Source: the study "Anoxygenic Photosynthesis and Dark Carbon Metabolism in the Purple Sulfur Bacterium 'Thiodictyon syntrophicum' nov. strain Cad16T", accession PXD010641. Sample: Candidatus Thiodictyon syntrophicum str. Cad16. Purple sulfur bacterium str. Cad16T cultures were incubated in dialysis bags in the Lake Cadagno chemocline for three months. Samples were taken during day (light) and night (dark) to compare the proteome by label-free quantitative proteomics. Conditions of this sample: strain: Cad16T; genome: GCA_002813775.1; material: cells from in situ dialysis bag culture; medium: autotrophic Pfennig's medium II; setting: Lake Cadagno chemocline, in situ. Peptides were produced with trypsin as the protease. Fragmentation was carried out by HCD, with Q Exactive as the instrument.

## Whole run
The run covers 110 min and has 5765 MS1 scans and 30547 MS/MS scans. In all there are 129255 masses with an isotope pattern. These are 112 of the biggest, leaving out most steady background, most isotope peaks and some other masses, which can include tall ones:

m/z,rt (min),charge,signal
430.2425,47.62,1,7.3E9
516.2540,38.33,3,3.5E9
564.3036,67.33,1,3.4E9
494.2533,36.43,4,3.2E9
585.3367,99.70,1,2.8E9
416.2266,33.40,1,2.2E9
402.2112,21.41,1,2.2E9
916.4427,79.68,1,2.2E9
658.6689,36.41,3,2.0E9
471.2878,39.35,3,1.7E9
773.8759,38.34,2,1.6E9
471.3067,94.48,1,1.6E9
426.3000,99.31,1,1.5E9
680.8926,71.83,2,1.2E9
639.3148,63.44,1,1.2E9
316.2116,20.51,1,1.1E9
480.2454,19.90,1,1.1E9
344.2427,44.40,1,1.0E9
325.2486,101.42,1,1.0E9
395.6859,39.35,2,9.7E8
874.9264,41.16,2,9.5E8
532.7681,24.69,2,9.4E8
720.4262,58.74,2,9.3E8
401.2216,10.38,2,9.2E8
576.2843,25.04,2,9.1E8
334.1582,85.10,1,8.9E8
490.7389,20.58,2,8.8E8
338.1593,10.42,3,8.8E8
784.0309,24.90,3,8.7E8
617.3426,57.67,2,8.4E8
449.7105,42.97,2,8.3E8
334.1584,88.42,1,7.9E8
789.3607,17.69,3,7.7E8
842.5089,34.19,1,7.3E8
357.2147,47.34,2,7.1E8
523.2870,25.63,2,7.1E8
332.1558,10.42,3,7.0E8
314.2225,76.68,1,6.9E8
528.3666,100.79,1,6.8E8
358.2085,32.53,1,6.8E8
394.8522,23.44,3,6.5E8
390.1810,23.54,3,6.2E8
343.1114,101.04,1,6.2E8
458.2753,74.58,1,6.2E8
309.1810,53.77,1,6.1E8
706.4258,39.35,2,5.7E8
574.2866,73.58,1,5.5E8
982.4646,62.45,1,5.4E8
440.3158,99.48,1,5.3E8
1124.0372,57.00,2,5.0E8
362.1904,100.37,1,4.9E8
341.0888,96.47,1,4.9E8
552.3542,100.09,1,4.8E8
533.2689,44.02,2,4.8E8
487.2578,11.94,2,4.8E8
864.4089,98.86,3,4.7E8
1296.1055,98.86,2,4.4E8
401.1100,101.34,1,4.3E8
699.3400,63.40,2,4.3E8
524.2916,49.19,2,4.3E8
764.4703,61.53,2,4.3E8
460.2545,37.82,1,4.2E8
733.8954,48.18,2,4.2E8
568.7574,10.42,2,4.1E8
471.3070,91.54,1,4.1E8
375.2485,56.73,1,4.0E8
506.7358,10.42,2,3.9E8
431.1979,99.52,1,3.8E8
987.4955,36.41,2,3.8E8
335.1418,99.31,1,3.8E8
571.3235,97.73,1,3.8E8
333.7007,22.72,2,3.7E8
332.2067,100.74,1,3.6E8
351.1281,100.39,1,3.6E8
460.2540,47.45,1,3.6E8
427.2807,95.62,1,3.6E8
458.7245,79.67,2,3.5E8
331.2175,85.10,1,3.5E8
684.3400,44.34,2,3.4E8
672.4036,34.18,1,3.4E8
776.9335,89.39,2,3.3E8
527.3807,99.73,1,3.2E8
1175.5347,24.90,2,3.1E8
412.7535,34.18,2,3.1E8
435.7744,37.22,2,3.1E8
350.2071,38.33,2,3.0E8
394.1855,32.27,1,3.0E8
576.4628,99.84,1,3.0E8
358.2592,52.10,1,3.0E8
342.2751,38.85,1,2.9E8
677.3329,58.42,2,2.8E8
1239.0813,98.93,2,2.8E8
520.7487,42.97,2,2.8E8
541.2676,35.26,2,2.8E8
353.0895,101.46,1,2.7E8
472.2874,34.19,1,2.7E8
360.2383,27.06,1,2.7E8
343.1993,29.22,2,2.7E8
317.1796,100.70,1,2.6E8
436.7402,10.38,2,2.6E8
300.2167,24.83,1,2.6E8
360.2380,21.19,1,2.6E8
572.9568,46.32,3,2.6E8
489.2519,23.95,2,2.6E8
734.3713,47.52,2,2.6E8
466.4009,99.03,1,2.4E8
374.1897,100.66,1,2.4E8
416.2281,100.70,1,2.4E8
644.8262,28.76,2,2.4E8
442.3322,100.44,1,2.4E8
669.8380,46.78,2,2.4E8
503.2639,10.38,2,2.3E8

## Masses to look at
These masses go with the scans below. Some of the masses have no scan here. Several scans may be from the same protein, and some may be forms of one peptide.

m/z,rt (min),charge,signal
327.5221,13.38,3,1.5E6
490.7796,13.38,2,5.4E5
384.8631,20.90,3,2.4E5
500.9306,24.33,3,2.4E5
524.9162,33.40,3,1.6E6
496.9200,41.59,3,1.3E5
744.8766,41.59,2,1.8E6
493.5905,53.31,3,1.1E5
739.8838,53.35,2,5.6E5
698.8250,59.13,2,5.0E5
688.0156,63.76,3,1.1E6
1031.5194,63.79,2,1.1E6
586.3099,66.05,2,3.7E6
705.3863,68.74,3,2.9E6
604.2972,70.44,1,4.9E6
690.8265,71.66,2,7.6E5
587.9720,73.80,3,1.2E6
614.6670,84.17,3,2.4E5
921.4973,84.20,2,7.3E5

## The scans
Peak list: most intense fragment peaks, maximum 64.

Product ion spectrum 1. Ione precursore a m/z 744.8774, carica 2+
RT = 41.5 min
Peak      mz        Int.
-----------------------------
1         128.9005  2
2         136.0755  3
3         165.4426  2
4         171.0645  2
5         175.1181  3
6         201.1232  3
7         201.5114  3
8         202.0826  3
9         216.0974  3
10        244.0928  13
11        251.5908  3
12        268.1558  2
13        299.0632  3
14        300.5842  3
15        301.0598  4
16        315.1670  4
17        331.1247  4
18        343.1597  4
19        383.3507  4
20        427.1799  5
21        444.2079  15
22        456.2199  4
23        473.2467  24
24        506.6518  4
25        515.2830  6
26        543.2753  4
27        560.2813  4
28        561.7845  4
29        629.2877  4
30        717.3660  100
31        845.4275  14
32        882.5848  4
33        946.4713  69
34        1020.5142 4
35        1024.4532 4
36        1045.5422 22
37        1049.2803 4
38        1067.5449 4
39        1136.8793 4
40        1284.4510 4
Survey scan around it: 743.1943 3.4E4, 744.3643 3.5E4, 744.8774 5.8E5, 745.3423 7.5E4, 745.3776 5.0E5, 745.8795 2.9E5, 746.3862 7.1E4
Ion assignments: y1 +R 175.12 | y4 +PNS 473.25 | y6 +PF 717.37 | y7 +Q 845.43 | y8 +T 946.47 | y9 +V 1045.54 | b2 +LS 201.12 | b3 +N 315.17 | b4 +E 444.21 | b5 +V 543.28 | y4-NH3 456.22 | b4-NH3 427.18 | a5 515.28 | int SN 202.08 | int NE-CO 216.10 | int NE 244.09 | int SNE 331.12 | int NEV 343.16
Interpretation: LSNEVTQPFPNSR
Confidence in the match: confident
Close rivals: nothing close
From: Phosphomethylpyrimidine synthase (thiC, A0A2K8U7H0, Candidatus Thiodictyon)

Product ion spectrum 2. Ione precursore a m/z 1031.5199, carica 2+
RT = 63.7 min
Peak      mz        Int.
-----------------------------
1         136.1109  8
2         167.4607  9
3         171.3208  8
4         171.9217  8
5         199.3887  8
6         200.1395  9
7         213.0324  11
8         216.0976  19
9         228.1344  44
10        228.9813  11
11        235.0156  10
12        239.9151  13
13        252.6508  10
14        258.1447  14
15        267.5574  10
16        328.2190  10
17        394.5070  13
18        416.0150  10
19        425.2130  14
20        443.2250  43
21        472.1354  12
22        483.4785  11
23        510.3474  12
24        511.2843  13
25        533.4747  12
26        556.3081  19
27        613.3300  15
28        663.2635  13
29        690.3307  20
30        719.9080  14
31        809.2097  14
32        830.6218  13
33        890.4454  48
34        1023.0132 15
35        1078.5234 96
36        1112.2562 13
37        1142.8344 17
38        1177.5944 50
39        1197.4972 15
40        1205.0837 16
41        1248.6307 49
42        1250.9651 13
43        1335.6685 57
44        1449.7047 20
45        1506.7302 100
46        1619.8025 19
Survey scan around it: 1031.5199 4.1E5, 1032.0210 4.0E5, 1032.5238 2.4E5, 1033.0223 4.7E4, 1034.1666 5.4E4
Ion assignments: y6 690.33 | y8 +SI 890.45 | y10 +TS 1078.52 | y11 +V 1177.59 | y12 +A 1248.63 | y13 +S 1335.67 | y14 +N 1449.70 | y15 +G 1506.73 | y16 +I 1619.80 | b2 +IN 228.13 | b4 +TN 443.23 | b5 +I 556.31 | b6 +G 613.33 | y2-H2O 258.14 | b4-H2O 425.21 | a2 200.14 | parent-NH3++ 1023.01 | int NT 216.10
Interpretation: INTNIGNSAVTSSIADEVEK
Confidence in the match: confident
Close rivals: nothing close
From: Phosphomethylpyrimidine synthase (thiC, A0A2K8U7H0, Candidatus Thiodictyon)

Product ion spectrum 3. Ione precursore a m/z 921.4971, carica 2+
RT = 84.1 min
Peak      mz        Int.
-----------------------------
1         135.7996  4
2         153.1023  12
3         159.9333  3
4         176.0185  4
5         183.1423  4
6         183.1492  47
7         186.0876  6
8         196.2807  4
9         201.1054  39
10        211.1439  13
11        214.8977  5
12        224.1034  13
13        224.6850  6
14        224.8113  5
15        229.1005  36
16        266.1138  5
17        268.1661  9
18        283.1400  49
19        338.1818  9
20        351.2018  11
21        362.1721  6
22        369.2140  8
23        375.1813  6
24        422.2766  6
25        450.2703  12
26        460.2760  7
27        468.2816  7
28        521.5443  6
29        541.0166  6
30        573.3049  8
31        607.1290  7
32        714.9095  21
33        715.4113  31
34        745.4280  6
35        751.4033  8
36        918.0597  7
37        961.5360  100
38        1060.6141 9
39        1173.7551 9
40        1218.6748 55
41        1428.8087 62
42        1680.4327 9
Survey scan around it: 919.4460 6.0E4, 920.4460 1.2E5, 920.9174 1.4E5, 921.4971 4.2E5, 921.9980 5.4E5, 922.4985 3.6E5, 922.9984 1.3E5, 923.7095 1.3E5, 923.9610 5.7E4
Ion assignments: y4 460.28 | y6 +YQ 751.40 | y8 +PI 961.54 | y9 +V 1060.61 | y11 +GT 1218.67 | y13 +PI 1428.81 | y13++ 714.91 | b2 +NA 186.09 | b3 +P 283.14 | b3-NH3 266.11 | int PI-CO 183.15 | int PM-CO 201.11 | int PI 211.14 | int PM 229.10 | int PIG 268.17 | int PIGT 369.21 | int PIGTV 468.28 | int PIYQA 573.30 | y13++ 13C 715.41
Interpretation: NAPMPIGTVPIYQALEK
Confidence in the match: confident
Close rivals: nothing close
From: Phosphomethylpyrimidine synthase (thiC, A0A2K8U7H0, Candidatus Thiodictyon)

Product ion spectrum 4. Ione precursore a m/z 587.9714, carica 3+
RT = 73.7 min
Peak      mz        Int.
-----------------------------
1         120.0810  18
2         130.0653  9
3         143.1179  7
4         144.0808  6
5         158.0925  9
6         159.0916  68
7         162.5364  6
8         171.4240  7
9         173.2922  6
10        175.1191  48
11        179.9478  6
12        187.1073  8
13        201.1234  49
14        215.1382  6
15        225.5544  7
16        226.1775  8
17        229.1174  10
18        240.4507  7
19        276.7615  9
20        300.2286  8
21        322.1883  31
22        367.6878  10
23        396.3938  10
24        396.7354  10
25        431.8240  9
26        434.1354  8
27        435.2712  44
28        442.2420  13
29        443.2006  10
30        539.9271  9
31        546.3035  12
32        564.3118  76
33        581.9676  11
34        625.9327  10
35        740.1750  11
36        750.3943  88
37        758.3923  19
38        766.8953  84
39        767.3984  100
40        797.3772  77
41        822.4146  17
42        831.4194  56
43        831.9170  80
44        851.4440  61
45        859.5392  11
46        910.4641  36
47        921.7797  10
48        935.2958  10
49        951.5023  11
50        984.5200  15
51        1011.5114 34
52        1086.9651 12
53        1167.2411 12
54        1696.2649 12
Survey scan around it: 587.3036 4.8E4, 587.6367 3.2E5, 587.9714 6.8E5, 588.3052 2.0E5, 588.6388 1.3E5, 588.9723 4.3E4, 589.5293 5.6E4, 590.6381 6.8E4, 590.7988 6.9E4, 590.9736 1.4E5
Ion assignments: y1 +R 175.12 | y2 +F 322.19 | y3 +L 435.27 | y4 +E 564.31 | y5 +W 750.39 | y6 +T 851.44 | y12++ 766.90 | y13++ +E 831.42 | b2 +VE 229.12 | b4 +GR 442.24 | b7 +PEE 797.38 | b8 +L 910.46 | b9 +T 1011.51 | y1-NH3 158.09 | y4-H2O 546.30 | y12-NH3++ 758.39 | y13-H2O++ 822.41 | a2 201.12 | parent-NH3+++ 581.97 | int LT 215.14 | Imm-F 120.08 | Imm-W 159.09 | y12++ 13C 767.40 | y13++ 13C 831.92
Interpretation: VEGRPEELTWELFR with an M+1 precursor
Confidence in the match: confident
Close rivals: nothing close
From: Phosphomethylpyrimidine synthase (thiC, A0A2K8U7H0, Candidatus Thiodictyon)

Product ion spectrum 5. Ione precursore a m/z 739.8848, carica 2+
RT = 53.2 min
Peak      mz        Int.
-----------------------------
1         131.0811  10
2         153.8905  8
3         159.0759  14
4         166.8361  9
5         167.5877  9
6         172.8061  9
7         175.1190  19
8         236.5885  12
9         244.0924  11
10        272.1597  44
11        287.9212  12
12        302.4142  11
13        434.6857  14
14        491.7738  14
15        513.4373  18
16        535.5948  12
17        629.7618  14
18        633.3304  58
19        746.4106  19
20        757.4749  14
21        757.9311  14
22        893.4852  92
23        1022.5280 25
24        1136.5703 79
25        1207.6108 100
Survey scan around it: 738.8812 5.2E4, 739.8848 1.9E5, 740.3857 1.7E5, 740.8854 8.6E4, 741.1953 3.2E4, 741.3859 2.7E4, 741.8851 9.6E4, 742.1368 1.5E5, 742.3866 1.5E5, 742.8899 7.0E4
Ion assignments: y1 +R 175.12 | y5 633.33 | y6 +I 746.41 | y7 +F 893.49 | y8 +E 1022.53 | y9 +N 1136.57 | y10 +A 1207.61 | b2 +SA 159.08 | b3 +I 272.16 | a2 131.08 | int NE 244.09
Interpretation: SAIANEFIQQTTR
Confidence in the match: confident
Close rivals: nothing close
From: Phosphomethylpyrimidine synthase (thiC, A0A2K8U7H0, Candidatus Thiodictyon)

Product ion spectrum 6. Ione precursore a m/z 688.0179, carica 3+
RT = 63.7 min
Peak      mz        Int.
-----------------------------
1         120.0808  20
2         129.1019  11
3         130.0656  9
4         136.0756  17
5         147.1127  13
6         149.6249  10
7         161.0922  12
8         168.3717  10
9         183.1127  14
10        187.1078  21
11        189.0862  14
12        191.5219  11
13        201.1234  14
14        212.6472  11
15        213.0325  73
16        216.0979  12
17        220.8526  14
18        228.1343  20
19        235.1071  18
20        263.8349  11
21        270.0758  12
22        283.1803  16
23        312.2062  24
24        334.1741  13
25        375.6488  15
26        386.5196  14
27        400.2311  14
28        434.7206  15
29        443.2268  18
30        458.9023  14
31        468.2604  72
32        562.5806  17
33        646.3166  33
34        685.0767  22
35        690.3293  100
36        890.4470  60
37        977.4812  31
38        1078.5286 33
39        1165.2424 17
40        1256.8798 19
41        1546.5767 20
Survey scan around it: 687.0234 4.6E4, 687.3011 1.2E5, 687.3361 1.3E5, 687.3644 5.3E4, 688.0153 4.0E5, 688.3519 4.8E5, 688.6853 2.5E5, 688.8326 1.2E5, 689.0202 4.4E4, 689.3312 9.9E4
Same neutral mass as scan 2, in a different charge state and at about the same time. The peaks in common include scan 2's b2, b4, y6, y8 and y10.
Ion assignments: y1 +K 147.11 | y6 690.33 | y8 +SI 890.45 | y9 +S 977.48 | y10 +T 1078.53 | b2 +IN 228.13 | b4 +TN 443.23 | y1-H2O 129.10 | y2-NH3++ 130.07
Interpretation: INTNIGNSAVTSSIADEVEK
Confidence in the match: probable
Close rivals: nothing close
From: Phosphomethylpyrimidine synthase (thiC, A0A2K8U7H0, Candidatus Thiodictyon)

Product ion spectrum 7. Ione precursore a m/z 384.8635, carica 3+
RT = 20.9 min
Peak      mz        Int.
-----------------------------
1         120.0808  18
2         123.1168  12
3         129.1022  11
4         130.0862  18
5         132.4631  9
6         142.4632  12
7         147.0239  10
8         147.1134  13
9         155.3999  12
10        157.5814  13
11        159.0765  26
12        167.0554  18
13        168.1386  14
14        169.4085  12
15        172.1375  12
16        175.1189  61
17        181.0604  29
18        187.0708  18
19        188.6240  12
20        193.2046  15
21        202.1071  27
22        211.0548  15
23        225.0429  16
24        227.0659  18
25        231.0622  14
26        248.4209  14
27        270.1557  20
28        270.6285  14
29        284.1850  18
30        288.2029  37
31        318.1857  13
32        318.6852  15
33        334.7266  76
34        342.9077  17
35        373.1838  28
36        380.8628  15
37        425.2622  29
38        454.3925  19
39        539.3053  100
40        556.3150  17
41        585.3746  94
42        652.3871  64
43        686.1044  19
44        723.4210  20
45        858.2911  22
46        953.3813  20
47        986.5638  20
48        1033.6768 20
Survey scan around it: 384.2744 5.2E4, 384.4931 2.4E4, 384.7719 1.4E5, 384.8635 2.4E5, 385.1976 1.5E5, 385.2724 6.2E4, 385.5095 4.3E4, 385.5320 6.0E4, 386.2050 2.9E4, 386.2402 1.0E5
Ion assignments: y1 +R 175.12 | y2 +L 288.20 | y3 +H 425.26 | y4 +N 539.31 | y4++ 270.16 | y5 +L 652.39 | y6 +A 723.42 | y5-NH3++ 318.19 | b2-NH3 227.07
Interpretation: QDDAALNHLR
Confidence in the match: confident
Close rivals: nothing close
From: Phosphomethylpyrimidine synthase (thiC, A0A2K8U7H0, Candidatus Thiodictyon)

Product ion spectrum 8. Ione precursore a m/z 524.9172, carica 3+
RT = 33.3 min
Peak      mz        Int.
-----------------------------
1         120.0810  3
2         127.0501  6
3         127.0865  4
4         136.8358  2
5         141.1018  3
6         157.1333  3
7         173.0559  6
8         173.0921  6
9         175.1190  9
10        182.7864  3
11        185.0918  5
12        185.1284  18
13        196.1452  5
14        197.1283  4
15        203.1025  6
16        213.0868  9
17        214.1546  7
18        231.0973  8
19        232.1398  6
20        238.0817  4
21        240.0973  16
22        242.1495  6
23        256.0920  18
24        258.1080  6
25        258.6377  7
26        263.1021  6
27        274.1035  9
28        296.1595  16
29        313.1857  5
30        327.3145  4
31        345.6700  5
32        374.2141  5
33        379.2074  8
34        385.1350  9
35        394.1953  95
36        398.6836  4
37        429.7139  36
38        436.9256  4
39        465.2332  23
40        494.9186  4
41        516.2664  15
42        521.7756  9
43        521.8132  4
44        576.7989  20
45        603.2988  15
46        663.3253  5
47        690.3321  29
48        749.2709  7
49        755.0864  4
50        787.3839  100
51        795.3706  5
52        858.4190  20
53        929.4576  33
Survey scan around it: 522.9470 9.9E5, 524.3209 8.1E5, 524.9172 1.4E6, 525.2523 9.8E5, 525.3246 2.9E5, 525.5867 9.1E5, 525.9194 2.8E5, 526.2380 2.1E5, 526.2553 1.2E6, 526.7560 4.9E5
Ion assignments: y1 +R 175.12 | y2 +G 232.14 | y3 +F 379.21 | y4 +H 516.27 | y4++ 258.64 | y5 +S 603.30 | y6 +S 690.33 | y6++ 345.67 | y7 +P 787.38 | y7++ 394.20 | y8 +A 858.42 | y8++ 429.71 | y9 +A 929.46 | y9++ 465.23 | y10++ +L 521.78 | b2 +GD 173.06 | b3 +T 274.10 | y11-H2O++ 576.80 | b3-H2O 256.09 | b4-H2O 385.14 | int LA-CO 157.13 | int PS 185.09 | int LA 185.13 | int TE-CO 203.10 | int TE-H2O 213.09 | int QL-CO 214.15 | int TE 231.10 | int EQ-H2O 240.10 | int QL 242.15 | int EQ 258.11 | int QLA 313.19 | Imm-F 120.08
Interpretation: GDTEQLAAPSSHFGR
Confidence in the match: confident
Close rivals: nothing close
From: Phosphomethylpyrimidine synthase (thiC, A0A2K8U7H0, Candidatus Thiodictyon)

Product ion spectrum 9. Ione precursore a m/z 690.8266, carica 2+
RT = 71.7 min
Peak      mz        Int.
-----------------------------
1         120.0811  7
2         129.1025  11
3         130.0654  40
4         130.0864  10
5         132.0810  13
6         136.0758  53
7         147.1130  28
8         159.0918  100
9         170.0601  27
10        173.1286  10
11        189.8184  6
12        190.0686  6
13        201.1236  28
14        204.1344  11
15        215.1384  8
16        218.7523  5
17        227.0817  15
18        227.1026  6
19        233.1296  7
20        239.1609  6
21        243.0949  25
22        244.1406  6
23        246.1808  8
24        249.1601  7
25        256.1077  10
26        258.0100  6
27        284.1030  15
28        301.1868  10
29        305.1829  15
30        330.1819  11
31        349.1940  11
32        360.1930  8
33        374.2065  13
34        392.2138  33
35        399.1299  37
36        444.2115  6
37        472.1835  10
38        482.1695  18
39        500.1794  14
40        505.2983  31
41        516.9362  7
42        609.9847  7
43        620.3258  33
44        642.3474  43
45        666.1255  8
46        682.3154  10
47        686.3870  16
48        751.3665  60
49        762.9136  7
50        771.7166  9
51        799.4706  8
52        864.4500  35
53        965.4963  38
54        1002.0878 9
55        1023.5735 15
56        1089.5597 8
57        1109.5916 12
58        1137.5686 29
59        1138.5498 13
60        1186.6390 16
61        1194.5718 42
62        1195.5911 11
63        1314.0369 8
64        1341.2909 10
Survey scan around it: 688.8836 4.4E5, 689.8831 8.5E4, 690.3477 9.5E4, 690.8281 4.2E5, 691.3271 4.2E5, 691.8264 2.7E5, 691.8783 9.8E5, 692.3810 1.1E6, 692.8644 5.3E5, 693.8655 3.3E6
Ion assignments: y1 +K 147.11 | y2 +G 204.13 | y3 +T 305.18 | y4 +S 392.21 | y5 +L 505.30 | y6 +D 620.33 | y7 +M 751.37 | y8 +L 864.45 | y9 +T 965.50 | y12 +GGD 1194.57 | y1-H2O 129.10 | y1-NH3 130.09 | y4-H2O 374.21 | parent-NH3++ 682.32 | int LS-CO 173.13 | int LS 201.12 | int TL 215.14 | Imm-W 159.09
Interpretation: WGGDTLMDLSTGK
Confidence in the match: confident
Close rivals: nothing close
From: Phosphomethylpyrimidine synthase (thiC, A0A2K8U7H0, Candidatus Thiodictyon)

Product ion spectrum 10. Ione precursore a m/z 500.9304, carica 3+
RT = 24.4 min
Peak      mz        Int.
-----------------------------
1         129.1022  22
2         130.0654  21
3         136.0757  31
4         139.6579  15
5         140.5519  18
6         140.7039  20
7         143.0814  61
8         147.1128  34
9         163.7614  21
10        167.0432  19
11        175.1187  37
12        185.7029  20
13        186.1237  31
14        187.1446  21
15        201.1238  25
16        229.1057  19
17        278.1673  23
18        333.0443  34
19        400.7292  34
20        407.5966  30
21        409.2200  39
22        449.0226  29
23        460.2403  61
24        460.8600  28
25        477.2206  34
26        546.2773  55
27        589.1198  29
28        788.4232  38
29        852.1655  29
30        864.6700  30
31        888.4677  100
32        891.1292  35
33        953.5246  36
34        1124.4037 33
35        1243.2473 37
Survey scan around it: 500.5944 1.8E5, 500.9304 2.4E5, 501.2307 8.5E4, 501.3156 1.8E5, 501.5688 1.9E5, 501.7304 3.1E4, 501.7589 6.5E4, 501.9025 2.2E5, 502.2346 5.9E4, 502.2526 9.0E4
Ion assignments: y1 +R 175.12 | y3 +YA 409.22 | y4 +H 546.28 | y7 +TQL 888.47 | b2 +AA 143.08 | a3 186.12 | Imm-Y 136.08
Interpretation: AAAGQNVTQLHYAR with an M+1 precursor
Confidence in the match: probable
Close rivals: nothing close
From: Phosphomethylpyrimidine synthase (thiC, A0A2K8U7H0, Candidatus Thiodictyon)

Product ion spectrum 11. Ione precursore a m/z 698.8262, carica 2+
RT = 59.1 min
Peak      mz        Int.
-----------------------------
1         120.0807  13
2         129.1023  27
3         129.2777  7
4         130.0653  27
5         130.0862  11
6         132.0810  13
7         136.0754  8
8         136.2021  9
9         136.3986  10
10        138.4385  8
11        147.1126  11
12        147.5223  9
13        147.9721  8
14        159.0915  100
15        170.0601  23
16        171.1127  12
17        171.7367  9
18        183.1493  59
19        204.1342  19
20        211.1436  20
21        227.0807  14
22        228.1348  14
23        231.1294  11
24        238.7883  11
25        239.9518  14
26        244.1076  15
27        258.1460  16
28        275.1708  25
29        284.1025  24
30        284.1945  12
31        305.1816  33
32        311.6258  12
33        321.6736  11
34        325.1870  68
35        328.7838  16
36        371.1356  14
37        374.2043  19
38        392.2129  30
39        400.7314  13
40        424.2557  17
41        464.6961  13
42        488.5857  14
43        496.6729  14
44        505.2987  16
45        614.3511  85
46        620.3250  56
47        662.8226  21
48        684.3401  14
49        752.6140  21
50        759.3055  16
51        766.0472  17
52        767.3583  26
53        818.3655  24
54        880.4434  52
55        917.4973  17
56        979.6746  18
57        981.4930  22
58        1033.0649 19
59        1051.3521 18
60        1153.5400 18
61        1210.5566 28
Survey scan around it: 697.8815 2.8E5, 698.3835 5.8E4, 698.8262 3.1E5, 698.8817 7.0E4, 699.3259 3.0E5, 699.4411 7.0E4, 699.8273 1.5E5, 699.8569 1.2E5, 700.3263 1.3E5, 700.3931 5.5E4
Compared with scan 9, the neutral mass is about 16.00 Da heavier. Recurring here: scan 9's y1, y2, y3, y4, y5 and y6. Shifted by that mass: that scan's y7 to 767.36, y8 to 880.44, y9 to 981.49, y12 to 1210.56.
Ion assignments: y1 +K 147.11 | y2 +G 204.13 | y3 +T 305.18 | y4 +S 392.21 | y5 +L 505.30 | y6 +D 620.33 | y7 +M[+15.9949] 767.36 | y8 +L 880.44 | y9 +T 981.49 | y11 +GD 1153.54 | y12 +G 1210.56 | b2 +WG 244.11 | y1-H2O 129.10 | y1-NH3 130.09 | y4-H2O 374.20 | y9-CH4SO 917.50 | b7-H2O 759.31 | Imm-W 159.09
Interpretation: WGGDTLM[+15.9949]DLSTGK
Confidence in the match: confident
Close rivals: nothing close
From: Phosphomethylpyrimidine synthase (thiC, A0A2K8U7H0, Candidatus Thiodictyon)

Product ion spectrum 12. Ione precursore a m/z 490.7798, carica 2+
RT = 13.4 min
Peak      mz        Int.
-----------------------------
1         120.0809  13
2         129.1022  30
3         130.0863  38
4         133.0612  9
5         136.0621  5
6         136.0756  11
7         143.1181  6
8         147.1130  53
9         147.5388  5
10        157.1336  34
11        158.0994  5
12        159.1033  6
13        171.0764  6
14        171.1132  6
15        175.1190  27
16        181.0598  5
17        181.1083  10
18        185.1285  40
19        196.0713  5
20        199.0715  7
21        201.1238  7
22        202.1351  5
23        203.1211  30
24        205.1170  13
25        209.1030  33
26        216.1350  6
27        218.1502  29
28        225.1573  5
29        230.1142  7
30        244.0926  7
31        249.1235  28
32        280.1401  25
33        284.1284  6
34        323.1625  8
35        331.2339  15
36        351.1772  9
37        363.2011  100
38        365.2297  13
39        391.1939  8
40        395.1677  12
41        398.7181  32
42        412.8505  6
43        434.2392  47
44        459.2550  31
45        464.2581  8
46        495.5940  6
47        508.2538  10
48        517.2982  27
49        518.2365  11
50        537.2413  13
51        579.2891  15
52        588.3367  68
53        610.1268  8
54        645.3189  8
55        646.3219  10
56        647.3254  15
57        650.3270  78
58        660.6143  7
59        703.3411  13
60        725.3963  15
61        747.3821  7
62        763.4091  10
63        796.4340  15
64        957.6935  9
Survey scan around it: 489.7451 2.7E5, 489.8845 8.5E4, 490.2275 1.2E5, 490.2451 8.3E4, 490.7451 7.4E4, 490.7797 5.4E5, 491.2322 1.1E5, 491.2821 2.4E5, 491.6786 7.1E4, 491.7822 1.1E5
Ion assignments: y1 +K 147.11 | y2 +A 218.15 | y3 +L 331.23 | y5 +AD 517.30 | y6 +A 588.34 | y7 +H 725.40 | y7++ 363.20 | y8 +A 796.43 | y8++ 398.72 | y9++ +A 434.24 | b2 +IA 185.13 | b5 +AHA 464.26 | b7 +AD 650.33 | b8 +L 763.41 | y1-H2O 129.10 | y1-NH3 130.09 | y2-NH3 201.12 | a2 157.13 | int AH-CO 181.11 | int AH 209.10 | int AAH 280.14 | int AAHA 351.18 | int HAAD 395.17
Interpretation: IAAHAADLAK
Confidence in the match: confident
Close rivals: nothing close
From: Phosphomethylpyrimidine synthase (thiC, A0A2K8U7H0, Candidatus Thiodictyon)

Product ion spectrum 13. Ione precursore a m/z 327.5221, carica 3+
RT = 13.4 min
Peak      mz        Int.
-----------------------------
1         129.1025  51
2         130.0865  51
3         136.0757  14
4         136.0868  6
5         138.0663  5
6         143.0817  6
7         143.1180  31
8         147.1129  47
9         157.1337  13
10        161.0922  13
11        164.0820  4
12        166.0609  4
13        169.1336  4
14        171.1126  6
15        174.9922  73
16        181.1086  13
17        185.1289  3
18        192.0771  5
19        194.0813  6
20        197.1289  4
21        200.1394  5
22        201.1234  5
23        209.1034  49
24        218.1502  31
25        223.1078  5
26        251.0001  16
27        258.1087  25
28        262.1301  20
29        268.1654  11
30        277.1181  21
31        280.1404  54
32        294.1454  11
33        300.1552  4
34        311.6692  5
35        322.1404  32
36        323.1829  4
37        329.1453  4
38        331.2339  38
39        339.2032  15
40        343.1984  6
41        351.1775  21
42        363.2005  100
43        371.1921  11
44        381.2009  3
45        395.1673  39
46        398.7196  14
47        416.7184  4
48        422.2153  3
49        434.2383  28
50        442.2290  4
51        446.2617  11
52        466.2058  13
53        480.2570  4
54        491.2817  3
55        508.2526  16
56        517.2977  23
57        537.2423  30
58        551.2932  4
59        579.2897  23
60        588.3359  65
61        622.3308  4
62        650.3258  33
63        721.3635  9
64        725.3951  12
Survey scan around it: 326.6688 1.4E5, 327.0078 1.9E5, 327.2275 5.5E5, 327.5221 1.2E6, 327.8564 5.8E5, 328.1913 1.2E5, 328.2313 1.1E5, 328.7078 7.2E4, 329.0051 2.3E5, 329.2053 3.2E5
The same neutral mass as scan 12, in a different charge state and at about the same time. Recurring here: that scan's y2, y3, y5, y6, y7, y7++, y8++ and y9++.
Ion assignments: y1 +K 147.11 | y2 +A 218.15 | y3 +L 331.23 | y4 +D 446.26 | y5 +A 517.30 | y6 +A 588.34 | y7 +H 725.40 | y7++ 363.20 | y8++ +A 398.72 | y9++ +A 434.24 | b2 +IA 185.13 | b7 650.33 | y1-H2O 129.10 | y1-NH3 130.09 | y2-H2O 200.14 | y2-NH3 201.12 | a2 157.13 | a7 622.33 | int AAD 258.11 | int AAH 280.14 | int ADL 300.16 | int AAHA 351.18 | int AADL 371.19 | int HAAD 395.17
Interpretation: IAAHAADLAK
Confidence in the match: confident
Close rivals: nothing close
From: Phosphomethylpyrimidine synthase (thiC, A0A2K8U7H0, Candidatus Thiodictyon)

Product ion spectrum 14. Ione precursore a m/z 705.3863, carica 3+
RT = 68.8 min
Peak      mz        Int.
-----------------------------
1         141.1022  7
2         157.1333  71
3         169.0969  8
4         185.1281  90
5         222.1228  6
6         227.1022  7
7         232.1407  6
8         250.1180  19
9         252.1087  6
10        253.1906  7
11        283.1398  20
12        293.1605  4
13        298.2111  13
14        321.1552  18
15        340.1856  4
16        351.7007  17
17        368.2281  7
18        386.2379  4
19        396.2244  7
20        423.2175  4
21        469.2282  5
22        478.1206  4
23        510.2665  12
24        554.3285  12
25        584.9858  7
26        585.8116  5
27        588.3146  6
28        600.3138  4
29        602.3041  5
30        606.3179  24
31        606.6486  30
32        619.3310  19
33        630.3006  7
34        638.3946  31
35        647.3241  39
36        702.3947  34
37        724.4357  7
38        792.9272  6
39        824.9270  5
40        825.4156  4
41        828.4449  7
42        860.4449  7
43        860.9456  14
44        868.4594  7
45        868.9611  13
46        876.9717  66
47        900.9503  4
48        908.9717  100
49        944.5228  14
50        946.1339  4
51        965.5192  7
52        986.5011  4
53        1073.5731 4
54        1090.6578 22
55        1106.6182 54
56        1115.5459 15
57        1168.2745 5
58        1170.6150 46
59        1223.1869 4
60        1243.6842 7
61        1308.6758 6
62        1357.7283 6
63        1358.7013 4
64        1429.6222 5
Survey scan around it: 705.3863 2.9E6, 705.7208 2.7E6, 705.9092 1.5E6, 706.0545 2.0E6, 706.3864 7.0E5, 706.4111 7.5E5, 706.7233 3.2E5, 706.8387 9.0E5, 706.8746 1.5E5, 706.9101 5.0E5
Ion assignments: y2 +GR 232.14 | y6 702.39 | y6++ 351.70 | y9 +ELE 1073.57 | y14++ 824.93 | y15++ +A 860.44 | y16++ +P 908.97 | y16+++ 606.32 | y17++ +I 965.52 | b2 +AI 185.13 | b3 +I 298.21 | b9 944.52 | b11 +PE 1170.62 | b11++ 585.81 | y5-NH3 588.31 | y6-CH4SO 638.39 | y10-CH4SO 1106.62 | y11-CH4SO 1243.68 | y12-CH4SO 1357.73 | y14-CH4SO++ 792.93 | y15-CH4SO++ 828.44 | y16-CH4SO++ 876.97 | a2 157.13 | int PA-CO 141.10 | int PA 169.10 | int PE 227.10 | int NH 252.11 | int PAN 283.14 | int PEL 340.19 | int IPAN 396.22 | int PELE 469.23 | int PANIN 510.27 | int PANINH 647.32 | y16+++ 13C 606.65 | y15++ 13C 860.95
Interpretation: AIIPANINHPELEPM[+15.9949]IIGR
Confidence in the match: confident
Close rivals: nothing close
From: Phosphomethylpyrimidine synthase (thiC, A0A2K8U7H0, Candidatus Thiodictyon)

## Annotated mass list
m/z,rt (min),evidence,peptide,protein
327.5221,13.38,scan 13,IAAHAADLAK,thiC
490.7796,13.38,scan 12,IAAHAADLAK,thiC
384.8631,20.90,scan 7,QDDAALNHLR,thiC
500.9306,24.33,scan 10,AAAGQNVTQLHYAR with an M+1 precursor,thiC
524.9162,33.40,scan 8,GDTEQLAAPSSHFGR,thiC
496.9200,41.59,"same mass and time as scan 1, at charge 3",LSNEVTQPFPNSR,thiC
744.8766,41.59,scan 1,LSNEVTQPFPNSR,thiC
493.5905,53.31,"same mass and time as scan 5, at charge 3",SAIANEFIQQTTR,thiC
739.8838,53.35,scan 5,SAIANEFIQQTTR,thiC
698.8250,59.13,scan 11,WGGDTLM[+15.9949]DLSTGK,thiC
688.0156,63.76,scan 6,INTNIGNSAVTSSIADEVEK,thiC
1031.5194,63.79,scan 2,INTNIGNSAVTSSIADEVEK,thiC
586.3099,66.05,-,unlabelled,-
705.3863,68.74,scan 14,AIIPANINHPELEPM[+15.9949]IIGR,thiC
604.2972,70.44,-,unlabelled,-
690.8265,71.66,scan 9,WGGDTLMDLSTGK,thiC
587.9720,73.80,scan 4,VEGRPEELTWELFR with an M+1 precursor,thiC
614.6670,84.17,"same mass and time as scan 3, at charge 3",NAPMPIGTVPIYQALEK,thiC
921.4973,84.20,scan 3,NAPMPIGTVPIYQALEK,thiC

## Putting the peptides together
- Scans 1, 2, 3, 4, 5, 6, 7, 8, 9, 10, 11, 12, 13 and 14: 11 peptides of Phosphomethylpyrimidine synthase (thiC, A0A2K8U7H0, Candidatus Thiodictyon). These scans cover residues 2-27, 96-110, 113-122, 132-145, 207-225, 231-250, 257-269, 281-311 and 514-523 of its 630 residues.